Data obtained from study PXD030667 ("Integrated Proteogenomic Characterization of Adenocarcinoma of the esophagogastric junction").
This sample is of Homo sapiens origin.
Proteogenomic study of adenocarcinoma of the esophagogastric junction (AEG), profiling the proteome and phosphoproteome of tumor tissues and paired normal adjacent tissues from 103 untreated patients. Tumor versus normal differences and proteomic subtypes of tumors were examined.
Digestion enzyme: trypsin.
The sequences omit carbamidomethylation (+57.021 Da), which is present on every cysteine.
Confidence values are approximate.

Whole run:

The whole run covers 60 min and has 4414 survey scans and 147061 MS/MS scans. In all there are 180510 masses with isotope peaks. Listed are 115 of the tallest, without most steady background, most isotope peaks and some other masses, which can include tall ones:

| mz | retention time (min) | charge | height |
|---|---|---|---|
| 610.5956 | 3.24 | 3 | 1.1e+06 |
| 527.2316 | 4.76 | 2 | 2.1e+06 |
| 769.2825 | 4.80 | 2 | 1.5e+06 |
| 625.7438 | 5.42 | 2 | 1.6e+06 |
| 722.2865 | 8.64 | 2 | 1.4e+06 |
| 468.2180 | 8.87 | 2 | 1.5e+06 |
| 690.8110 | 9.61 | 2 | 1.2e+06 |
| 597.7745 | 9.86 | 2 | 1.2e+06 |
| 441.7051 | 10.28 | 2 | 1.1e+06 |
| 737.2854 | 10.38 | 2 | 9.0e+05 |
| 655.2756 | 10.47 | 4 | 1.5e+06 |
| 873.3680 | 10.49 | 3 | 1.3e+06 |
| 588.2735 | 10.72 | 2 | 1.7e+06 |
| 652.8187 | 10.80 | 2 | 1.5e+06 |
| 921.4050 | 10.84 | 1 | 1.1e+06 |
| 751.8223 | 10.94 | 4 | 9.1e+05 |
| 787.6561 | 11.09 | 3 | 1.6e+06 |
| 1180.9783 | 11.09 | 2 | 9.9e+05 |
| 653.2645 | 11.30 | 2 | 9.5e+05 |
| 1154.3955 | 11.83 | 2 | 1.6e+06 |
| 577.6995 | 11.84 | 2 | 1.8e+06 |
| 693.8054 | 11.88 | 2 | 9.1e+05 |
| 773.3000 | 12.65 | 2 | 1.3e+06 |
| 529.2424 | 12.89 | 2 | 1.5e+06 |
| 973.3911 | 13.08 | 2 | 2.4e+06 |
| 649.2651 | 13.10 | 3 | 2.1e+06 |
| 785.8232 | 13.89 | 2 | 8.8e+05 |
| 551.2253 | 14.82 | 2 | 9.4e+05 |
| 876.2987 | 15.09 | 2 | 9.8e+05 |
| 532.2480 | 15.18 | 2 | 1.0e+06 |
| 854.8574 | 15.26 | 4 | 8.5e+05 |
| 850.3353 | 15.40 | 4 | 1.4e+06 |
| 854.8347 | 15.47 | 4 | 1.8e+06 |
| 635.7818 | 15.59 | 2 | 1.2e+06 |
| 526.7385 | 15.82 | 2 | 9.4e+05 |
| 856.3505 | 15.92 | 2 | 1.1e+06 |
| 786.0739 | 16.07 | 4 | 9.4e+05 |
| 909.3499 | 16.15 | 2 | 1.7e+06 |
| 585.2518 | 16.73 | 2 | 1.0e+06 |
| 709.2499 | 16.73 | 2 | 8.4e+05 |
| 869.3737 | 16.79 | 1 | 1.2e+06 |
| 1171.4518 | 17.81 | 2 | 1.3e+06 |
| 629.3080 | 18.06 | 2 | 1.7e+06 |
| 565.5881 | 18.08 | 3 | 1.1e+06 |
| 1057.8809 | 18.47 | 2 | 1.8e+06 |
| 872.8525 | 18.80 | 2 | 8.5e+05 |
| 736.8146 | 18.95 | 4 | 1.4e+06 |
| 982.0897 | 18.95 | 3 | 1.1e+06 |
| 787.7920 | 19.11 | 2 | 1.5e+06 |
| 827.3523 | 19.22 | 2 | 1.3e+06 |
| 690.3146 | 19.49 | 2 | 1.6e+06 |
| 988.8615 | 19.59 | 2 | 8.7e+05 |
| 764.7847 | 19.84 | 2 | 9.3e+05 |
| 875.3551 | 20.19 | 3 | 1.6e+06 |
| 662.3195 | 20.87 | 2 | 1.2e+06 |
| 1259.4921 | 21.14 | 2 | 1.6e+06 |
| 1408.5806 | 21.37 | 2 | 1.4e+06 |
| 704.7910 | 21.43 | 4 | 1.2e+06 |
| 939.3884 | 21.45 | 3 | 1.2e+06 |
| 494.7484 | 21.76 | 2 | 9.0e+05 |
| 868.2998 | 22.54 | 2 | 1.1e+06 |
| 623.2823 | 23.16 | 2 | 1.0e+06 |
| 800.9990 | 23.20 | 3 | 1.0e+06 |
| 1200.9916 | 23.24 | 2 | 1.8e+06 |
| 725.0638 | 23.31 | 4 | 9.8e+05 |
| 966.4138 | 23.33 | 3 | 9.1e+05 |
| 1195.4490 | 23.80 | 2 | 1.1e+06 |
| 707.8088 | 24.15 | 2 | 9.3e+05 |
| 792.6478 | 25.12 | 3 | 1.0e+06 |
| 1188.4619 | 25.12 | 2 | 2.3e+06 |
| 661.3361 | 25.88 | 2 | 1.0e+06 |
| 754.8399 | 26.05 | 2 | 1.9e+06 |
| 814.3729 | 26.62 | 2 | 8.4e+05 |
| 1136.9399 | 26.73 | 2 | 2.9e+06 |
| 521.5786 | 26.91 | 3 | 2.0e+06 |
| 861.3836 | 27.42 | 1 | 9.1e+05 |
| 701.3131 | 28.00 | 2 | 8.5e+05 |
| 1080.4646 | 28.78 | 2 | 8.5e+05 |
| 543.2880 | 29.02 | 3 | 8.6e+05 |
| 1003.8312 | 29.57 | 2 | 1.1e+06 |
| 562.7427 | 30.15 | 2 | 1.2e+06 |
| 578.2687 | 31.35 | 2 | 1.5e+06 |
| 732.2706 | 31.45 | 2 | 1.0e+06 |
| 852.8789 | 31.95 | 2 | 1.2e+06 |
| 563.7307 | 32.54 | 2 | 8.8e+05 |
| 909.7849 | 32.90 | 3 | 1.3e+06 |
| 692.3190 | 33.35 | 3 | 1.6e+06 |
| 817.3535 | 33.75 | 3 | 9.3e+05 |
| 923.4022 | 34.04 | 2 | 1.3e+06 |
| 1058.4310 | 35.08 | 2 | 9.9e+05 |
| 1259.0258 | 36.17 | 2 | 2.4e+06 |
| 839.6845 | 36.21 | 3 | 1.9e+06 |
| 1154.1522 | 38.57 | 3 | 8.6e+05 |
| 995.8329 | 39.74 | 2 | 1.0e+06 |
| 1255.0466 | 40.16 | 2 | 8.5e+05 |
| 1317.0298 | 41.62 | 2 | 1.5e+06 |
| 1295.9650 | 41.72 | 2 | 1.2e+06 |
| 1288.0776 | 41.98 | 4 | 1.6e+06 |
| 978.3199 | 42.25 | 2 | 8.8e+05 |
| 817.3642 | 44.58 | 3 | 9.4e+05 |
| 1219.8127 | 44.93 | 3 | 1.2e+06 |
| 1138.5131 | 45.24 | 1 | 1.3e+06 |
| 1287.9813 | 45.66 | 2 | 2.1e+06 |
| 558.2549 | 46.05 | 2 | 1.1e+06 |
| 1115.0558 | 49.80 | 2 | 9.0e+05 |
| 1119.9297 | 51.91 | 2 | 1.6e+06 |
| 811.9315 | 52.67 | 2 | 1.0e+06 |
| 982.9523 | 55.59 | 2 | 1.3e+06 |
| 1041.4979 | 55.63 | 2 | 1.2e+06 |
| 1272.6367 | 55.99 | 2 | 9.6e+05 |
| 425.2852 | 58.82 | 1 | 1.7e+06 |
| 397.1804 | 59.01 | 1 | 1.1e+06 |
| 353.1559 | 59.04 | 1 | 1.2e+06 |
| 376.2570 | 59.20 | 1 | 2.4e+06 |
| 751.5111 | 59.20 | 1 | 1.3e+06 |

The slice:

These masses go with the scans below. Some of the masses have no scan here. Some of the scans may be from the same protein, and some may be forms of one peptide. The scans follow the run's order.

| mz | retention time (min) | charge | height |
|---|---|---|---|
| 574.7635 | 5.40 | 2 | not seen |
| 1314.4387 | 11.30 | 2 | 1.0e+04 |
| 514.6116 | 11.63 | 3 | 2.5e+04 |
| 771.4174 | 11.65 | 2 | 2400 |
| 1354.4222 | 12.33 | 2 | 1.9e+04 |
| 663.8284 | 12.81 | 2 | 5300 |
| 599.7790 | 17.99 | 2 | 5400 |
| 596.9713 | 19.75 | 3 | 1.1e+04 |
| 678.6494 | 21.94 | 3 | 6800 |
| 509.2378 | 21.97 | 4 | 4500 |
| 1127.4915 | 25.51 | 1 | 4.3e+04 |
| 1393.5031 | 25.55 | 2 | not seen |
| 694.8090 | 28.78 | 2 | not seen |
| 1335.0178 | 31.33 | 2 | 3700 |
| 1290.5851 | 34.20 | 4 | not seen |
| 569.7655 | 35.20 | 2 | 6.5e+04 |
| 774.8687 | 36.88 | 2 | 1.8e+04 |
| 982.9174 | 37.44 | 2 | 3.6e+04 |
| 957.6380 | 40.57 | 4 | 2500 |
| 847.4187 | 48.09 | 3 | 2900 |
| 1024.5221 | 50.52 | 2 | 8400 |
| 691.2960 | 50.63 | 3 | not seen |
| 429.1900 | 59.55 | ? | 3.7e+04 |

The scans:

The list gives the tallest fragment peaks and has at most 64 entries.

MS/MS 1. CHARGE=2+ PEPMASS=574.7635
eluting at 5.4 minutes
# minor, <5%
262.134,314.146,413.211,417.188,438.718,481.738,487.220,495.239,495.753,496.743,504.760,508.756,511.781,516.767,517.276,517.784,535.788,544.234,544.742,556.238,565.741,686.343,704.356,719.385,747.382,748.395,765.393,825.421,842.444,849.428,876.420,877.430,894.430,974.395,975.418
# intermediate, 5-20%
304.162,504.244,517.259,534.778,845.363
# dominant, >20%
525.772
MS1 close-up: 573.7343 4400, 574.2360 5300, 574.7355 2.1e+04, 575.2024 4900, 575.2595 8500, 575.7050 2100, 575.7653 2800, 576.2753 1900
Shortlist:
- AHRLS(ph)AEER, very high
Protein: Pterin-4-alpha-carbinolamine dehydratase (PCBD1, P61457)
Peaks accounted for: 304.162 is y2 | 314.146 is b5-H2O++ | 438.718 is b8-H3PO4++ | 487.220 is y4-NH3 | 504.244 is y4 | 525.772 is p-H3PO4++ | 686.343 is y6-H3PO4 | 747.382 is b7-H3PO4 | 842.444 is y7-H3PO4 | 845.363 is b7 | 876.420 is b8-H3PO4 | 974.395 is b8

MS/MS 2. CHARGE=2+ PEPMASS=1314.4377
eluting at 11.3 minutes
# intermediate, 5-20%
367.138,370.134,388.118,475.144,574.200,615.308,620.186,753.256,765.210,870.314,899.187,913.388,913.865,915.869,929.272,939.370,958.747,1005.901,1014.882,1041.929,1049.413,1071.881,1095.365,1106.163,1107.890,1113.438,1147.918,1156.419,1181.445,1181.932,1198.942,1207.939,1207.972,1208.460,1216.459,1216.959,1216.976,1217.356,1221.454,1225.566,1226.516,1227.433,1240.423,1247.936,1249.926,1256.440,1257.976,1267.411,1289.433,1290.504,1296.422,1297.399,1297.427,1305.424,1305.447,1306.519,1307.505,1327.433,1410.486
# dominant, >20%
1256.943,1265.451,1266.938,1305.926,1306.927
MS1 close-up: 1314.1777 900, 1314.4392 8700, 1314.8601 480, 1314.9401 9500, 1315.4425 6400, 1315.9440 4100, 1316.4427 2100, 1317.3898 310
Shortlist:
- QGDSADETTAHKT(ph)EEENSDS(ph)DSD, very low
- QGDSADETTAHKT(ph)EEENSDSDS(ph)D, very low
- QGDSADETTAHKTEEENS(ph)DS(ph)DSD, very low
- QGDS(ph)ADETTAHKTEEENSDS(ph)DSD, very low
Protein: CKLF-like MARVEL transmembrane domain-containing protein 3 (CMTM3, Q96MX0), if the peptide is right
Peaks accounted for under the best match: 370.134 is b4-H2O | 574.200 is b6 | 913.388 is b17-H3PO4++ | 1005.901 is b18++ | 1071.881 is y19-H3PO4++ | 1113.438 is b11 | 1198.942 is b22-H3PO4++ | 1247.936 is b22++ | 1265.451 is p-H3PO4++ | 1305.447 is p-H2O++ | 1305.926 is p-NH3++

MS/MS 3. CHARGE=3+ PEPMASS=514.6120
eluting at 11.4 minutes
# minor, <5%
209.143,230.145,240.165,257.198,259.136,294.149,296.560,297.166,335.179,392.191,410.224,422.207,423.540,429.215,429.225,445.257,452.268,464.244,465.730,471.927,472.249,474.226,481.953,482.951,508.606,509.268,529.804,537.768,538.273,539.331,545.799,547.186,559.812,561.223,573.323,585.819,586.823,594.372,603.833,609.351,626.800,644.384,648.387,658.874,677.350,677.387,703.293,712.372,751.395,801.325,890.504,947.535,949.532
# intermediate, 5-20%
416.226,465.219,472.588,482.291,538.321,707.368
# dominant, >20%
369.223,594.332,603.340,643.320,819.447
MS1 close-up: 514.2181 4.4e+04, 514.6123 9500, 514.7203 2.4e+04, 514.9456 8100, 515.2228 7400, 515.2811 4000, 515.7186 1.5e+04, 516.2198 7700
Shortlist:
- KKPNATRPVT(ph)PPR, very high
Protein: Serine/threonine-protein phosphatase PP1-gamma catalytic subunit (PPP1CC, P36873)
Peaks accounted for: 257.198 is b2 | 369.223 is y3 | 429.215 is y11+++ | 452.268 is y4-H3PO4 | 481.953 is p-H3PO4+++ | 508.606 is p-H2O+++ | 537.768 is y9++ | 538.273 is y9++ 13C | 538.321 is b10-H3PO4++ | 539.331 is b5 | 545.799 is y10-H3PO4++ | 594.332 is y11-H3PO4++ | 643.320 is y11++ | 648.387 is y6-H3PO4 | 707.368 is y12++

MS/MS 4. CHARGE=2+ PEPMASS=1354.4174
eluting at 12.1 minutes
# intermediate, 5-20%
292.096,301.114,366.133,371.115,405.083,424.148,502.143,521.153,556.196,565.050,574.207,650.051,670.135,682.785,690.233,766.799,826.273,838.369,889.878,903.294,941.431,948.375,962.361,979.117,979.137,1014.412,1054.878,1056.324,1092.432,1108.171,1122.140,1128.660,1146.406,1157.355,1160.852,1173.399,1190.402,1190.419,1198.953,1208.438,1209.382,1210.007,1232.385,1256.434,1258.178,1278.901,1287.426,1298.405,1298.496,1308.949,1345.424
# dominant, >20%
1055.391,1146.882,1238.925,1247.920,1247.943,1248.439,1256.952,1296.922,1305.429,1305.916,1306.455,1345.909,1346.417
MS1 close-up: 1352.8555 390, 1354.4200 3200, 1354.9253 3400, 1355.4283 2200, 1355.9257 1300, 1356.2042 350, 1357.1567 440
Shortlist:
- QGDSADETTAHKT(ph)EEENSDS(ph)DS(ph)D, very low
- QGDSADETTAHKTEEENS(ph)DS(ph)DS(ph)D, very low
- QGDSADETT(ph)AHKTEEENSDS(ph)DS(ph)D, very low
- QGDSADET(ph)TAHKTEEENSDS(ph)DS(ph)D, very low
Protein: CKLF-like MARVEL transmembrane domain-containing protein 3 (CMTM3, Q96MX0), if the peptide is right
Peaks accounted for under the best match: 301.114 is b3 | 371.115 is b4-NH3 | 556.196 is b6-H2O | 565.050 is y4-H2O | 574.207 is b6 | 962.361 is b17++ | 1014.412 is b19-H3PO4++ | 1054.878 is b19-NH3++ | 1146.882 is b20++ | 1160.852 is y19++ | 1238.925 is b22-H3PO4++ | 1278.901 is b22-H2O++ | 1305.429 is p-H3PO4++ | 1345.424 is p-H2O++ | 1345.909 is p-NH3++ | 1346.417 is p-NH3++ 13C

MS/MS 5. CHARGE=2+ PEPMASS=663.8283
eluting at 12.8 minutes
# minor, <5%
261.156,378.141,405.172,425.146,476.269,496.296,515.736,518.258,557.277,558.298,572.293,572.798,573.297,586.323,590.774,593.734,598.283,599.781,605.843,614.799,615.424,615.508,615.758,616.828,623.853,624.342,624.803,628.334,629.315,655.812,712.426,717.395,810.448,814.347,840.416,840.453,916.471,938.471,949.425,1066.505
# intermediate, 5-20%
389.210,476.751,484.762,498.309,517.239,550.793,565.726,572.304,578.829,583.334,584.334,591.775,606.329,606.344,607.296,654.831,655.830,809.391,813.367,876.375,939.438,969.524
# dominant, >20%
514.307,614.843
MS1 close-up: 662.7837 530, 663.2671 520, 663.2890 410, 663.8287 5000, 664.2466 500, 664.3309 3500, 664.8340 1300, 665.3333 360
Shortlist:
- LFQEKS(ph)PNRK, very high
Protein: Probable ATP-dependent RNA helicase DHX40 (DHX40, Q8IX18)
Peaks accounted for: 261.156 is b2 | 389.210 is b3 | 405.172 is internal-FQE | 484.762 is y8-H3PO4++ | 496.296 is y4-H2O | 514.307 is y4 | 518.258 is b4 | 558.298 is y9-H3PO4++ | 583.334 is y5-H3PO4 | 590.774 is b9++ | 598.283 is y9-H2O++ | 607.296 is y9++ | 614.843 is p-H3PO4++ | 628.334 is b5-H2O | 629.315 is b5-NH3 | 654.831 is p-H2O++ | 809.391 is y6 | 813.367 is b6 | 840.453 is y7-H3PO4 | 1066.505 is y8

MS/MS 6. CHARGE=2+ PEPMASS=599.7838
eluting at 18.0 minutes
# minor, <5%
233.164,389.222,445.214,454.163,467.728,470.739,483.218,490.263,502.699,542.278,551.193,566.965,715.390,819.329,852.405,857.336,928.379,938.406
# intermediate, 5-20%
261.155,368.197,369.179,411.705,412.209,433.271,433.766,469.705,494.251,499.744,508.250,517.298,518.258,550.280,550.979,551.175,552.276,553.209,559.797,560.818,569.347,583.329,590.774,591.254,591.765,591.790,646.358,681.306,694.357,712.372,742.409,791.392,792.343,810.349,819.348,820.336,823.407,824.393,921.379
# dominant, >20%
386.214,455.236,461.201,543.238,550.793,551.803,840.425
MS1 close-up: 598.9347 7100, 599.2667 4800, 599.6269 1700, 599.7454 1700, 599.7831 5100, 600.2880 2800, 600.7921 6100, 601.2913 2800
Relative to scan 5, this peptide measures about 128.09 Da lighter. Shared peaks include that scan's b2 and b4. Moved by the same mass: scan 5's y4 to 386.214 (y3 here), y6 to 681.306 (y5 here), y8 to 938.406 (y7 here).
Shortlist:
- LFQEKS(ph)PNR, very high
Protein: Probable ATP-dependent RNA helicase DHX40 (DHX40, Q8IX18)
Peaks accounted for: 233.164 is a2 | 261.155 is b2 | 386.214 is y3 | 389.222 is b3 | 455.236 is y4-H3PO4 | 461.201 is y7-NH3++ | 469.705 is y7++ | 490.263 is a4 | 494.251 is y8-H3PO4++ | 518.258 is b4 | 543.238 is y8++ | 550.793 is p-H3PO4++ | 553.209 is y4 | 583.329 is y5-H3PO4 | 590.774 is p-H2O++ | 646.358 is b5 | 681.306 is y5 | 712.372 is y6-H3PO4 | 715.390 is b6-H3PO4 | 792.343 is y6-H2O | 810.349 is y6 | 840.425 is y7-H3PO4 | 921.379 is y7-NH3 | 938.406 is y7

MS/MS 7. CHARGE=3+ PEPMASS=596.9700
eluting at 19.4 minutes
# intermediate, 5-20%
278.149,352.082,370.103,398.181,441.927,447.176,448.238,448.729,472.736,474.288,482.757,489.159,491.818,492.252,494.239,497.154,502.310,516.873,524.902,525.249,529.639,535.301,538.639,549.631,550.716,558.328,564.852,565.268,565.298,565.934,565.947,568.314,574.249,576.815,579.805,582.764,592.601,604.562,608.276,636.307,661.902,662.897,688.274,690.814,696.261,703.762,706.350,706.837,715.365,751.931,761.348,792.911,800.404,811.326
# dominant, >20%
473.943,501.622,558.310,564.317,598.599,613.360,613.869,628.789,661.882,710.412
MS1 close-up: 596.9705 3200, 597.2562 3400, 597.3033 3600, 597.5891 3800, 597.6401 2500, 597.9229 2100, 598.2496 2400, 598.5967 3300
Shortlist:
- STT(ph)PPPPPPRPPSRPK, moderate
- S(ph)TTPPPPPPRPPSRPK, very low
- ST(ph)TPPPPPPRPPSRPK, very low
Protein: Isoform 4 of SH3-containing GRB2-like protein 3-interacting protein 1 (SGIP1, Q9BQI5-4) (or a close relative)
Peaks accounted for under the best match: 370.103 is b3 | 473.943 is y13+++ | 535.301 is internal-PRPPS | 564.317 is p-H3PO4+++ | 613.360 is y11++ | 661.882 is y12++ | 710.412 is y13++ | 751.931 is y14-H3PO4++

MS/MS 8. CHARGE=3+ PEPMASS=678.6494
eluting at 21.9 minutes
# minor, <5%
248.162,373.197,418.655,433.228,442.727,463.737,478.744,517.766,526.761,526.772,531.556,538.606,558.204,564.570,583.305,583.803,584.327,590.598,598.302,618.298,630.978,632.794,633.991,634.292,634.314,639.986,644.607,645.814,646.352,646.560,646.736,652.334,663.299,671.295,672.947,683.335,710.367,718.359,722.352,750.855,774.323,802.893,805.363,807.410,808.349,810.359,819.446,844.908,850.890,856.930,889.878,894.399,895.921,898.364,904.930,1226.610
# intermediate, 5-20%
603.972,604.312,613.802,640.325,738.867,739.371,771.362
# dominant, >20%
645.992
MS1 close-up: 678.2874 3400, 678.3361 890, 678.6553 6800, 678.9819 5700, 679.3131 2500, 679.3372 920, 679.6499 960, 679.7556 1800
Shortlist:
- GS(ph)PVHIHPSSALHEQETK, very high
Protein: Probable ATP-dependent RNA helicase DHX40 (DHX40, Q8IX18)
Peaks accounted for: 248.162 is y2 | 442.727 is y7++ | 526.772 is b11-H3PO4++ | 558.204 is b5 | 583.305 is b12-H3PO4++ | 583.803 is b12-H3PO4++ 13C | 584.327 is internal-PVHIH | 613.802 is y11++ | 634.314 is y5 | 645.992 is p-H3PO4+++ | 671.295 is b6 | 710.367 is b7-H3PO4 | 738.867 is y13++ | 739.371 is y13++ 13C | 771.362 is y6 | 807.410 is y14++ | 808.349 is b7 | 844.908 is b16-H3PO4++ | 856.930 is y15++ | 1226.610 is y11

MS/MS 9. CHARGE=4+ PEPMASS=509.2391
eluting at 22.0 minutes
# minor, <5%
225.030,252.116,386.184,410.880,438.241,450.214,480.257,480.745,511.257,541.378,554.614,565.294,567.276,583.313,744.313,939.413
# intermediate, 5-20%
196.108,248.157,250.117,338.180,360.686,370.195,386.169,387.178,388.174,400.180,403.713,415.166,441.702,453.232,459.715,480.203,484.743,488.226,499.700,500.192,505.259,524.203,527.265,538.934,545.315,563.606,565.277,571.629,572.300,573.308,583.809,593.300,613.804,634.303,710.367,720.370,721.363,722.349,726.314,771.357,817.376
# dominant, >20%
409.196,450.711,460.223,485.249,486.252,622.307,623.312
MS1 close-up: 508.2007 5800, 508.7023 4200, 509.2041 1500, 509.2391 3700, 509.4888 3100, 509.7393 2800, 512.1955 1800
Same neutral mass as scan 8, in a different charge state and at about the same time. The peaks in common include scan 8's y2, y5, y6 and y11++.
Shortlist:
- GS(ph)PVHIHPSSALHEQETK, very high
Protein: Probable ATP-dependent RNA helicase DHX40 (DHX40, Q8IX18)
Peaks accounted for: 225.030 is b2 | 248.157 is y2 | 386.184 is y6++ | 460.223 is b5-H3PO4 | 484.743 is p-H3PO4++++ | 505.259 is y4 | 565.277 is y10++ | 571.629 is y15+++ | 573.308 is b6-H3PO4 | 583.313 is b12-H3PO4++ | 593.300 is internal-PSSALH | 613.804 is y11++ | 634.303 is y5 | 710.367 is b7-H3PO4 | 771.357 is y6

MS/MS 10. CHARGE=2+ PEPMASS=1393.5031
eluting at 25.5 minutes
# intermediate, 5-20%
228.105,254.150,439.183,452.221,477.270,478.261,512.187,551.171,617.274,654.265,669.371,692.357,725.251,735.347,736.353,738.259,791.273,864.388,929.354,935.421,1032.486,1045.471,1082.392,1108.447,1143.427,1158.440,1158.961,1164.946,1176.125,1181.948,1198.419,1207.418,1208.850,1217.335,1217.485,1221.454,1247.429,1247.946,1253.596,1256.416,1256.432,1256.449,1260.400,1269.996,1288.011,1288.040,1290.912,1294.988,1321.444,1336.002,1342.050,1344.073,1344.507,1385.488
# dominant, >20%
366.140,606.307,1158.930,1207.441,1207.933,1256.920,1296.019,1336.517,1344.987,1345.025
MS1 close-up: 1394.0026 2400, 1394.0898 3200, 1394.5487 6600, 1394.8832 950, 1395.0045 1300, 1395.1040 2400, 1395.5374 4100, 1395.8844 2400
Shortlist: not identified

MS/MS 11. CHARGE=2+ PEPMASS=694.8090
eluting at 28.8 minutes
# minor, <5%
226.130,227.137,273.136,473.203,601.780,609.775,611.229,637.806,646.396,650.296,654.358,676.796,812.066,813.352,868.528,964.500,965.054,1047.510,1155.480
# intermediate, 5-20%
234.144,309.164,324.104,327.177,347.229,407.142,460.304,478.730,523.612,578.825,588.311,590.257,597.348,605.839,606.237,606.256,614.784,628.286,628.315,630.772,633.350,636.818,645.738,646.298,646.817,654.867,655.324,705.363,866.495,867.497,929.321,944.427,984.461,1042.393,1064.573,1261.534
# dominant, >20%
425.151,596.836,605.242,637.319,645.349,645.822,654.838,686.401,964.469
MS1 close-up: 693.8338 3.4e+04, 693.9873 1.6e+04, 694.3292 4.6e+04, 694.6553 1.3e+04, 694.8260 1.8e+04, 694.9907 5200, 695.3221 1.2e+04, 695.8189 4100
Shortlist:
- RS(ph)TPT(ph)PELISK, low
- RST(ph)PT(ph)PELISK, low
Protein: Isoform 4 of SH3-containing GRB2-like protein 3-interacting protein 1 (SGIP1, Q9BQI5-4) (or a close relative)
Peaks accounted for under the best match: 226.130 is b2-H3PO4 | 234.144 is y2 | 324.104 is b2 | 327.177 is b3-H3PO4 | 347.229 is y3 | 407.142 is b3-H2O | 425.151 is b3 | 460.304 is y4 | 605.242 is b5-H3PO4 | 645.822 is p-H3PO4++ | 686.401 is y6 | 866.495 is y8-H3PO4 | 929.321 is b7 | 944.427 is b8-H3PO4 | 964.469 is y8 | 1042.393 is b8 | 1047.510 is y9-H2O | 1155.480 is b9

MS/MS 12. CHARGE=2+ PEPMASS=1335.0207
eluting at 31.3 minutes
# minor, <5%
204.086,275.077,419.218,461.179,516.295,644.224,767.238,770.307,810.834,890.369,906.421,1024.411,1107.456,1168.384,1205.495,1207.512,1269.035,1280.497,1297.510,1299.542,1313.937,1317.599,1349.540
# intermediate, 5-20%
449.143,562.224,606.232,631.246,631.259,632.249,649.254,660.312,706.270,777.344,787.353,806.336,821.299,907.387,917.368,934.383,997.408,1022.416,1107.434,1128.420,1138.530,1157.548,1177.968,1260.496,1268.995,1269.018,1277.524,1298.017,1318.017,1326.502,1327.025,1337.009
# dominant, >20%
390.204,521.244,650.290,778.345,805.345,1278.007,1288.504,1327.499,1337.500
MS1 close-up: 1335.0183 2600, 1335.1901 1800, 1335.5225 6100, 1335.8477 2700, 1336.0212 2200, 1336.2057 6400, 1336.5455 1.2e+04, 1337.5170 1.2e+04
Shortlist: none found

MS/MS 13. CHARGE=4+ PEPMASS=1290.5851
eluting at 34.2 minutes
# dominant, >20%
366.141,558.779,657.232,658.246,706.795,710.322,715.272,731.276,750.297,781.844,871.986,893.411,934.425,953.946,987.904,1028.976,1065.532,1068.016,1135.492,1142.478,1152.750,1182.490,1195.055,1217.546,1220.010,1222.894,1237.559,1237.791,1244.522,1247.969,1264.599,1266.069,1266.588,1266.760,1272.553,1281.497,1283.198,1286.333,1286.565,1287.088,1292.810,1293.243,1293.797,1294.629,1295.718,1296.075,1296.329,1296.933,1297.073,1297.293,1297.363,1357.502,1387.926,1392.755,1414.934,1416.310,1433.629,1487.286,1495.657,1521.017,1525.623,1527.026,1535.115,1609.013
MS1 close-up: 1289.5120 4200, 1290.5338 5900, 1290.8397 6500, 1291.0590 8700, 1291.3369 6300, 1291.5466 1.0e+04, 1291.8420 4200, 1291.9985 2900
Shortlist: no confident match

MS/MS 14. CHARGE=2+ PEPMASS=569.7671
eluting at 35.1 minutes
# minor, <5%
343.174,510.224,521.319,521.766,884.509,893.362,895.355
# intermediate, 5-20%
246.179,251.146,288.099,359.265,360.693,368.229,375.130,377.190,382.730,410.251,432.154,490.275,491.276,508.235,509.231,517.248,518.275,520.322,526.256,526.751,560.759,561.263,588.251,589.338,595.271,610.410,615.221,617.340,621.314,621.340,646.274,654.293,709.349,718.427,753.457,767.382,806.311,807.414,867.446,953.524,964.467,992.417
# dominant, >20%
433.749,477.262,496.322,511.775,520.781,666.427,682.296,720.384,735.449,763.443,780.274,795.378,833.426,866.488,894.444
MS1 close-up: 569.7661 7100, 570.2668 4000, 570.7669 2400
Shortlist:
- SSMS(ph)GLHLVK, very high
Protein: Acetyl-CoA carboxylase 1 (ACACA, Q13085)
Peaks accounted for: 246.179 is y2 | 288.099 is b3-H2O | 359.265 is y3 | 368.229 is y7-H3PO4++ | 375.130 is b4-H3PO4 | 432.154 is b5-H3PO4 | 433.749 is y8-H3PO4++ | 477.262 is y9-H3PO4++ | 496.322 is y4 | 517.248 is y9-H2O++ | 520.781 is p-H3PO4++ | 526.256 is y9++ | 560.759 is p-H2O++ | 561.263 is p-NH3++ | 666.427 is y6 | 682.296 is b7-H3PO4 | 735.449 is y7-H3PO4 | 780.274 is b7 | 795.378 is b8-H3PO4 | 833.426 is y7 | 866.488 is y8-H3PO4 | 893.362 is b8 | 894.444 is b9-H3PO4 | 953.524 is y9-H3PO4 | 964.467 is y8 | 992.417 is b9

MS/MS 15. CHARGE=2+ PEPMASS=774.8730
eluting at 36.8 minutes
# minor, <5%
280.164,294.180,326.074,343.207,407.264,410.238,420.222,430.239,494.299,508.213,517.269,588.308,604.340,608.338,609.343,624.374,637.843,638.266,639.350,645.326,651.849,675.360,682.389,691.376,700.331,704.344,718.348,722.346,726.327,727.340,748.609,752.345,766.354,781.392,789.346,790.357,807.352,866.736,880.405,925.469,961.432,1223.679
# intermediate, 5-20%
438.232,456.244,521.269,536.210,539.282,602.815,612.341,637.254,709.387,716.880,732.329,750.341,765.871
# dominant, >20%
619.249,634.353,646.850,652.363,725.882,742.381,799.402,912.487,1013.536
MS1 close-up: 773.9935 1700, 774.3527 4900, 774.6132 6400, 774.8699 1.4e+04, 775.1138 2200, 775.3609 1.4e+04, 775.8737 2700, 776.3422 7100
Shortlist:
- TGS(ph)PLTIGPGASSPAR, very high
Protein: Isoform 4 of SH3-containing GRB2-like protein 3-interacting protein 1 (SGIP1, Q9BQI5-4) (or a close relative)
Peaks accounted for: 326.074 is b3 | 343.207 is y3 | 430.239 is y4 | 438.232 is b5-H3PO4 | 508.213 is a5 | 517.269 is y5 | 536.210 is b5 | 539.282 is b6-H3PO4 | 588.308 is y6 | 612.341 is y13++ | 619.249 is b6-H2O | 637.254 is b6 | 645.326 is y7 | 646.850 is y14-H3PO4++ | 652.363 is b7-H3PO4 | 675.360 is y15-H3PO4++ | 709.387 is b8-H3PO4 | 722.346 is a7 | 725.882 is p-H3PO4++ | 732.329 is b7-H2O | 742.381 is y8 | 750.341 is b7 | 765.871 is p-H2O++ | 766.354 is p-NH3++ | 781.392 is y9-H2O | 789.346 is b8-H2O | 799.402 is y9 | 807.352 is b8 | 912.487 is y10 | 961.432 is b10 | 1013.536 is y11 | 1223.679 is y13

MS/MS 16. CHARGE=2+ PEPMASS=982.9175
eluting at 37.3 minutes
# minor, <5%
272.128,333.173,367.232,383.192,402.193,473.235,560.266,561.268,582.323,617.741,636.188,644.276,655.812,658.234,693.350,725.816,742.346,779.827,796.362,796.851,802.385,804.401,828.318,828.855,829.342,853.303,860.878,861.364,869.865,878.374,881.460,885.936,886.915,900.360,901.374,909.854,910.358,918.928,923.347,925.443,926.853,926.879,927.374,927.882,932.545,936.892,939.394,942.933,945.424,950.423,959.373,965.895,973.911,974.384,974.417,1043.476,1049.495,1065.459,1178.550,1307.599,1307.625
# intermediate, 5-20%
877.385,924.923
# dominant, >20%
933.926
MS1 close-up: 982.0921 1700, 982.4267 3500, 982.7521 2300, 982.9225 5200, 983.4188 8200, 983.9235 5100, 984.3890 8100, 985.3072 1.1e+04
Shortlist:
- M(ox)VT(ph)MVEIDQMVIDGCK, very low
- MVT(ph)M(ox)VEIDQMVIDGCK, very low
Protein: Spermine synthase (SMS, P52788), if the peptide is right
Peaks accounted for under the best match: 658.234 is b5 | 802.385 is b7-H3PO4 | 900.360 is b7 | 933.926 is p-H3PO4++ | 973.911 is p-H2O++ | 1065.459 is y9 | 1178.550 is y10 | 1307.599 is y11

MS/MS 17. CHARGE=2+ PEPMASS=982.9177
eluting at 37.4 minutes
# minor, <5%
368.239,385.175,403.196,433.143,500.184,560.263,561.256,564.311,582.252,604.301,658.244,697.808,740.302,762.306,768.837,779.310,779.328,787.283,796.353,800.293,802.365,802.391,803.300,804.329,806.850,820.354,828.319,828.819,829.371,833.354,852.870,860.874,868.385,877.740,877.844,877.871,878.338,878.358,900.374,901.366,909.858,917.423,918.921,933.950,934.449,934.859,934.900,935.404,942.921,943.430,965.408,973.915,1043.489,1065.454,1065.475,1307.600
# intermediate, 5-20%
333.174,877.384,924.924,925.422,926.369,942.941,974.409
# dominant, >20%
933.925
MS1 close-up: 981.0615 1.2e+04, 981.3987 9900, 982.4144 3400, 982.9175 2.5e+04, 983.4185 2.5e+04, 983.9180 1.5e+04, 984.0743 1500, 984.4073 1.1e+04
Shortlist:
- M(ox)VT(ph)MVEIDQMVIDGCK, low
- MVT(ph)M(ox)VEIDQMVIDGCK, very low
Protein: Spermine synthase (SMS, P52788)
Peaks accounted for under the best match: 560.263 is b5-H3PO4 | 658.244 is b5 | 787.283 is b6 | 802.391 is b7-H3PO4 | 900.374 is b7 | 917.423 is b8-H3PO4 | 933.925 is p-H3PO4++ | 973.915 is p-H2O++ | 974.409 is p-NH3++ | 1065.475 is y9 | 1307.600 is y11

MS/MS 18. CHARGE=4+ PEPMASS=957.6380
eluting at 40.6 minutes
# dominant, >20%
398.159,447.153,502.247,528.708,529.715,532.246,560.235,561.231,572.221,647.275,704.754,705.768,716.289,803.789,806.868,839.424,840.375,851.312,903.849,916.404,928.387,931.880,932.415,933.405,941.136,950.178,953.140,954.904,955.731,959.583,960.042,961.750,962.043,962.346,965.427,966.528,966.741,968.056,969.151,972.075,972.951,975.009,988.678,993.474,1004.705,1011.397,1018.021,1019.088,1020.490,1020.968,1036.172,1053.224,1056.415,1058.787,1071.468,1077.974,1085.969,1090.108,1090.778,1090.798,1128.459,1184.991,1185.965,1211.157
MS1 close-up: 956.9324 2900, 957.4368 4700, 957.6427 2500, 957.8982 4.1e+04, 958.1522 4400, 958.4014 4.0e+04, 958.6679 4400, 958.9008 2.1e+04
Shortlist: no peptide assigned

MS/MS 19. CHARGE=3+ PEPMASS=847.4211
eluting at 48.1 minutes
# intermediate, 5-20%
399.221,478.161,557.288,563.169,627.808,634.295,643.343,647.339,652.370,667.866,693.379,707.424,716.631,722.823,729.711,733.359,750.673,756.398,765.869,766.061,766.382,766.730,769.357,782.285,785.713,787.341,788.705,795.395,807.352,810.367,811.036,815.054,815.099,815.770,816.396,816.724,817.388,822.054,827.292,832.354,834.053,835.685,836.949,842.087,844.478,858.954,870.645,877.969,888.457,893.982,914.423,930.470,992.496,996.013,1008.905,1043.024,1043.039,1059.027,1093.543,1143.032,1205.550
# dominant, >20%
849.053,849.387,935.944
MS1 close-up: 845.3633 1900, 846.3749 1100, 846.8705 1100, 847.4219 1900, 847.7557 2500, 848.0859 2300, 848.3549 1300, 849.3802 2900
Shortlist:
- TGSPLTIGPGASS(ph)PARPATPLVPCR, low
- TGSPLTIGPGAS(ph)SPARPATPLVPCR, very low
- TGSPLTIGPGASSPARPAT(ph)PLVPCR, very low
Protein: Isoform 4 of SH3-containing GRB2-like protein 3-interacting protein 1 (SGIP1, Q9BQI5-4) (or a close relative), if the peptide is right
Peaks accounted for under the best match: 557.288 is b6 | 652.370 is b7-H2O | 667.866 is y12++ | 765.869 is b16++ | 935.944 is y18++ | 992.496 is y19++ | 1043.024 is y20++

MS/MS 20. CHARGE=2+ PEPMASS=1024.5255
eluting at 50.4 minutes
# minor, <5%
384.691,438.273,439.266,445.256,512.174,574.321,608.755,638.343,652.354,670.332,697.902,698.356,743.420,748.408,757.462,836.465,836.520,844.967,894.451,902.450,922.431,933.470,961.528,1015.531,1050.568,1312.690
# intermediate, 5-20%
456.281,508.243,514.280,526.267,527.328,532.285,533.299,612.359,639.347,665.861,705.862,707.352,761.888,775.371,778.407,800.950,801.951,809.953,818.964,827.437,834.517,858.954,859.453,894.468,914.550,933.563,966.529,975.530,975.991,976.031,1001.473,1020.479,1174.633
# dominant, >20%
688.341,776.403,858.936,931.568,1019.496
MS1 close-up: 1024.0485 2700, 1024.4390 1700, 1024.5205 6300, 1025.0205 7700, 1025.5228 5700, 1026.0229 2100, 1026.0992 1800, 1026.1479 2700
Shortlist:
- PFSPPIHSSS(ph)PPPIAPLAR, moderate
- PFSPPIHS(ph)SSPPPIAPLAR, very low
- PFSPPIHSS(ph)SPPPIAPLAR, very low
Protein: Isoform 4 of SH3-containing GRB2-like protein 3-interacting protein 1 (SGIP1, Q9BQI5-4) (or a close relative)
Peaks accounted for under the best match: 439.266 is y4-NH3 | 445.256 is internal-PPIH | 526.267 is b5 | 527.328 is y5 | 532.285 is internal-PPIHS | 639.347 is b6 | 748.408 is a7 | 761.888 is y14++ | 776.403 is b7 | 809.953 is y16-H3PO4++ | 834.517 is y8 | 902.450 is y17++ | 914.550 is y9-NH3 | 931.568 is y9 | 975.530 is p-H3PO4++ | 975.991 is y18++ | 976.031 is p-H3PO4++ 13C | 1019.496 is b10-H3PO4

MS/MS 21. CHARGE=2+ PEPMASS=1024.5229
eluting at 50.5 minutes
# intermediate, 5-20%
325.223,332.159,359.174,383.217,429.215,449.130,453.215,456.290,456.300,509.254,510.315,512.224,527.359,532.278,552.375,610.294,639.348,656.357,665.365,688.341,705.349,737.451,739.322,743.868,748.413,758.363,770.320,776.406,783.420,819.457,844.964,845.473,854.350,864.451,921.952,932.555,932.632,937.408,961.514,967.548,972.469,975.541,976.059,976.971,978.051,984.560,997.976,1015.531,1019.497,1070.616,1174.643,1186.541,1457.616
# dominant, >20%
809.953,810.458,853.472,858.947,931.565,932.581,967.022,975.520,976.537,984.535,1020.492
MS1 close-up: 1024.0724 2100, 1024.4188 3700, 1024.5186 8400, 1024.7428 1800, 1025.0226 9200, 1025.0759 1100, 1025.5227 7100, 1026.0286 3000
Shortlist:
- PFSPPIHS(ph)SSPPPIAPLAR, low
- PFSPPIHSSS(ph)PPPIAPLAR, very low
- PFSPPIHSS(ph)SPPPIAPLAR, very low
Protein: Isoform 4 of SH3-containing GRB2-like protein 3-interacting protein 1 (SGIP1, Q9BQI5-4) (or a close relative)
Peaks accounted for under the best match: 332.159 is b3 | 429.215 is b4 | 456.290 is y4 | 639.348 is b6 | 656.357 is y13-H3PO4++ | 705.349 is y13++ | 748.413 is a7 | 776.406 is b7 | 809.953 is y16-H3PO4++ | 810.458 is y16-H3PO4++ 13C | 853.472 is y17-H3PO4++ | 858.947 is y16++ | 931.565 is y9 | 975.541 is p-H3PO4++ | 1019.497 is b10-H3PO4 | 1174.643 is y12-H3PO4

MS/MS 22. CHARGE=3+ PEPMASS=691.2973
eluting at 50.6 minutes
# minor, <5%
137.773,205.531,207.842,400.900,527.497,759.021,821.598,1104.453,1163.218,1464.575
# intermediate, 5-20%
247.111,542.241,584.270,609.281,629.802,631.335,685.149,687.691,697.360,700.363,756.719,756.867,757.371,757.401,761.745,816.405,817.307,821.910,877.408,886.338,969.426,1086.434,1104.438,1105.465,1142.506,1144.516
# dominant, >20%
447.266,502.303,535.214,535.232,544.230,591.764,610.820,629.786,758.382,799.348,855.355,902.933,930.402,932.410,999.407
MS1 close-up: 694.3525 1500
Shortlist:
- FGHPCSMLSSLGS(ph)EVVER, high
Protein: Immunoglobulin-like domain-containing receptor 1 (ILDR1, Q86SU0)
Peaks accounted for: 502.303 is y4 | 609.281 is b11++ | 631.335 is y5 | 700.363 is y6-H3PO4 | 757.371 is y7-H3PO4 | 817.307 is b7 | 855.355 is y7 | 930.402 is b8 | 999.407 is b9-H2O | 1086.434 is b10-H2O | 1104.453 is b10 | 1142.506 is y10

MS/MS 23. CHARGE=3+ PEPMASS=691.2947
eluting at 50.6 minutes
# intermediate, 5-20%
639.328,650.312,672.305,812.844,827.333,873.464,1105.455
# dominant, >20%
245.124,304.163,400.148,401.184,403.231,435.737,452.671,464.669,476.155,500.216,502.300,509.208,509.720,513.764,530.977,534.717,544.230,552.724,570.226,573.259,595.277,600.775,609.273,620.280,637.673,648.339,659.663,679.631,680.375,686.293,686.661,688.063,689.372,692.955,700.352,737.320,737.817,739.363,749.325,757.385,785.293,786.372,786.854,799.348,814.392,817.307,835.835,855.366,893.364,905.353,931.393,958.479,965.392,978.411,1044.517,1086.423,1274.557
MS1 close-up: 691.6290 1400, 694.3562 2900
Same precursor as scan 22 and at about the same time. Recurring here: scan 22's b7, b11++, y4 and y7.
Shortlist:
- FGHPCSMLSSLGS(ph)EVVER, very high
Protein: Immunoglobulin-like domain-containing receptor 1 (ILDR1, Q86SU0)
Peaks accounted for: 304.163 is y2 | 400.148 is b7-H2O++ | 403.231 is y3 | 435.737 is y8-H3PO4++ | 500.216 is b9-H2O++ | 502.300 is y4 | 509.208 is b9++ | 552.724 is b10++ | 609.273 is b11++ | 672.305 is b13-H3PO4++ | 700.352 is y6-H3PO4 | 757.385 is y7-H3PO4 | 817.307 is b7 | 855.366 is y7 | 1044.517 is y10-H3PO4 | 1274.557 is b12

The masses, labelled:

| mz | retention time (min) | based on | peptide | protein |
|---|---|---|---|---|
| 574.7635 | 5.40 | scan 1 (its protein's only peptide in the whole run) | AHRLS(ph)AEER | PCBD1 (rests on one peptide) |
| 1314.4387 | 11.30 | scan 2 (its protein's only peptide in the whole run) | QGDSADETTAHKT(ph)EEENSDS(ph)DSD (only a guess) | CMTM3, if the peptide is right (rests on one peptide) |
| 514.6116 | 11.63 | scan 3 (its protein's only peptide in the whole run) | KKPNATRPVT(ph)PPR | PPP1CC (rests on one peptide) |
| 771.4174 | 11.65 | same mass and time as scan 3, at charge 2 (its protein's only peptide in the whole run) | KKPNATRPVT(ph)PPR | PPP1CC (rests on one peptide) |
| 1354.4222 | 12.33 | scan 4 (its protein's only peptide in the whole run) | QGDSADETTAHKT(ph)EEENSDS(ph)DS(ph)D (only a guess) | CMTM3, if the peptide is right (rests on one peptide) |
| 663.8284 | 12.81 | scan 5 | LFQEKS(ph)PNRK | DHX40 |
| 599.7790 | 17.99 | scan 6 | LFQEKS(ph)PNR | DHX40 |
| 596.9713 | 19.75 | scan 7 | STT(ph)PPPPPPRPPSRPK (site uncertain) | SGIP1 (or a close relative) |
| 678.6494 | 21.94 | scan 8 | GS(ph)PVHIHPSSALHEQETK | DHX40 |
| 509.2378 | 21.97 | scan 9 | GS(ph)PVHIHPSSALHEQETK | DHX40 |
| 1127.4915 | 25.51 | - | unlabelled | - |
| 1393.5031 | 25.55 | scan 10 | unlabelled | - |
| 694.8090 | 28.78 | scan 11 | RS(ph)TPT(ph)PELISK (site uncertain) | SGIP1 (or a close relative) |
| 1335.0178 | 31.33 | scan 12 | unlabelled | - |
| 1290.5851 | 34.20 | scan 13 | unlabelled | - |
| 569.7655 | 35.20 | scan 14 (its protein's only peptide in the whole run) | SSMS(ph)GLHLVK | ACACA (rests on one peptide) |
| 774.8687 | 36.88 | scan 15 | TGS(ph)PLTIGPGASSPAR | SGIP1 (or a close relative) |
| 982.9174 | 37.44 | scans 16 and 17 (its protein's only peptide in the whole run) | M(ox)VT(ph)MVEIDQMVIDGCK (site uncertain) | SMS (rests on one peptide) |
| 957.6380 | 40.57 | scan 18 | unlabelled | - |
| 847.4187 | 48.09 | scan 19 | TGSPLTIGPGASS(ph)PARPATPLVPCR (only a guess) | SGIP1 (or a close relative), if the peptide is right |
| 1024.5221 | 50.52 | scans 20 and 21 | PFSPPIHSSS(ph)PPPIAPLAR (site uncertain) | SGIP1 (or a close relative) |
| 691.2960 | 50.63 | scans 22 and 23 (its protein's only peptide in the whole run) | FGHPCSMLSSLGS(ph)EVVER | ILDR1 (rests on one peptide) |
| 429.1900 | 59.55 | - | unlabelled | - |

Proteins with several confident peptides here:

- Scans 5, 6, 8 and 9: 3 peptides of Probable ATP-dependent RNA helicase DHX40 (DHX40, Q8IX18). These scans cover residues 192-201 and 647-664 of its 779 residues.
- Scans 7, 11, 15, 20 and 21: 4 peptides of Isoform 4 of SH3-containing GRB2-like protein 3-interacting protein 1 (SGIP1, Q9BQI5-4). These scans cover residues 146-156, 231-246, 256-271 and 285-303 of its 629 residues. Each could also come from a close relative. Scan 19 may belong here too.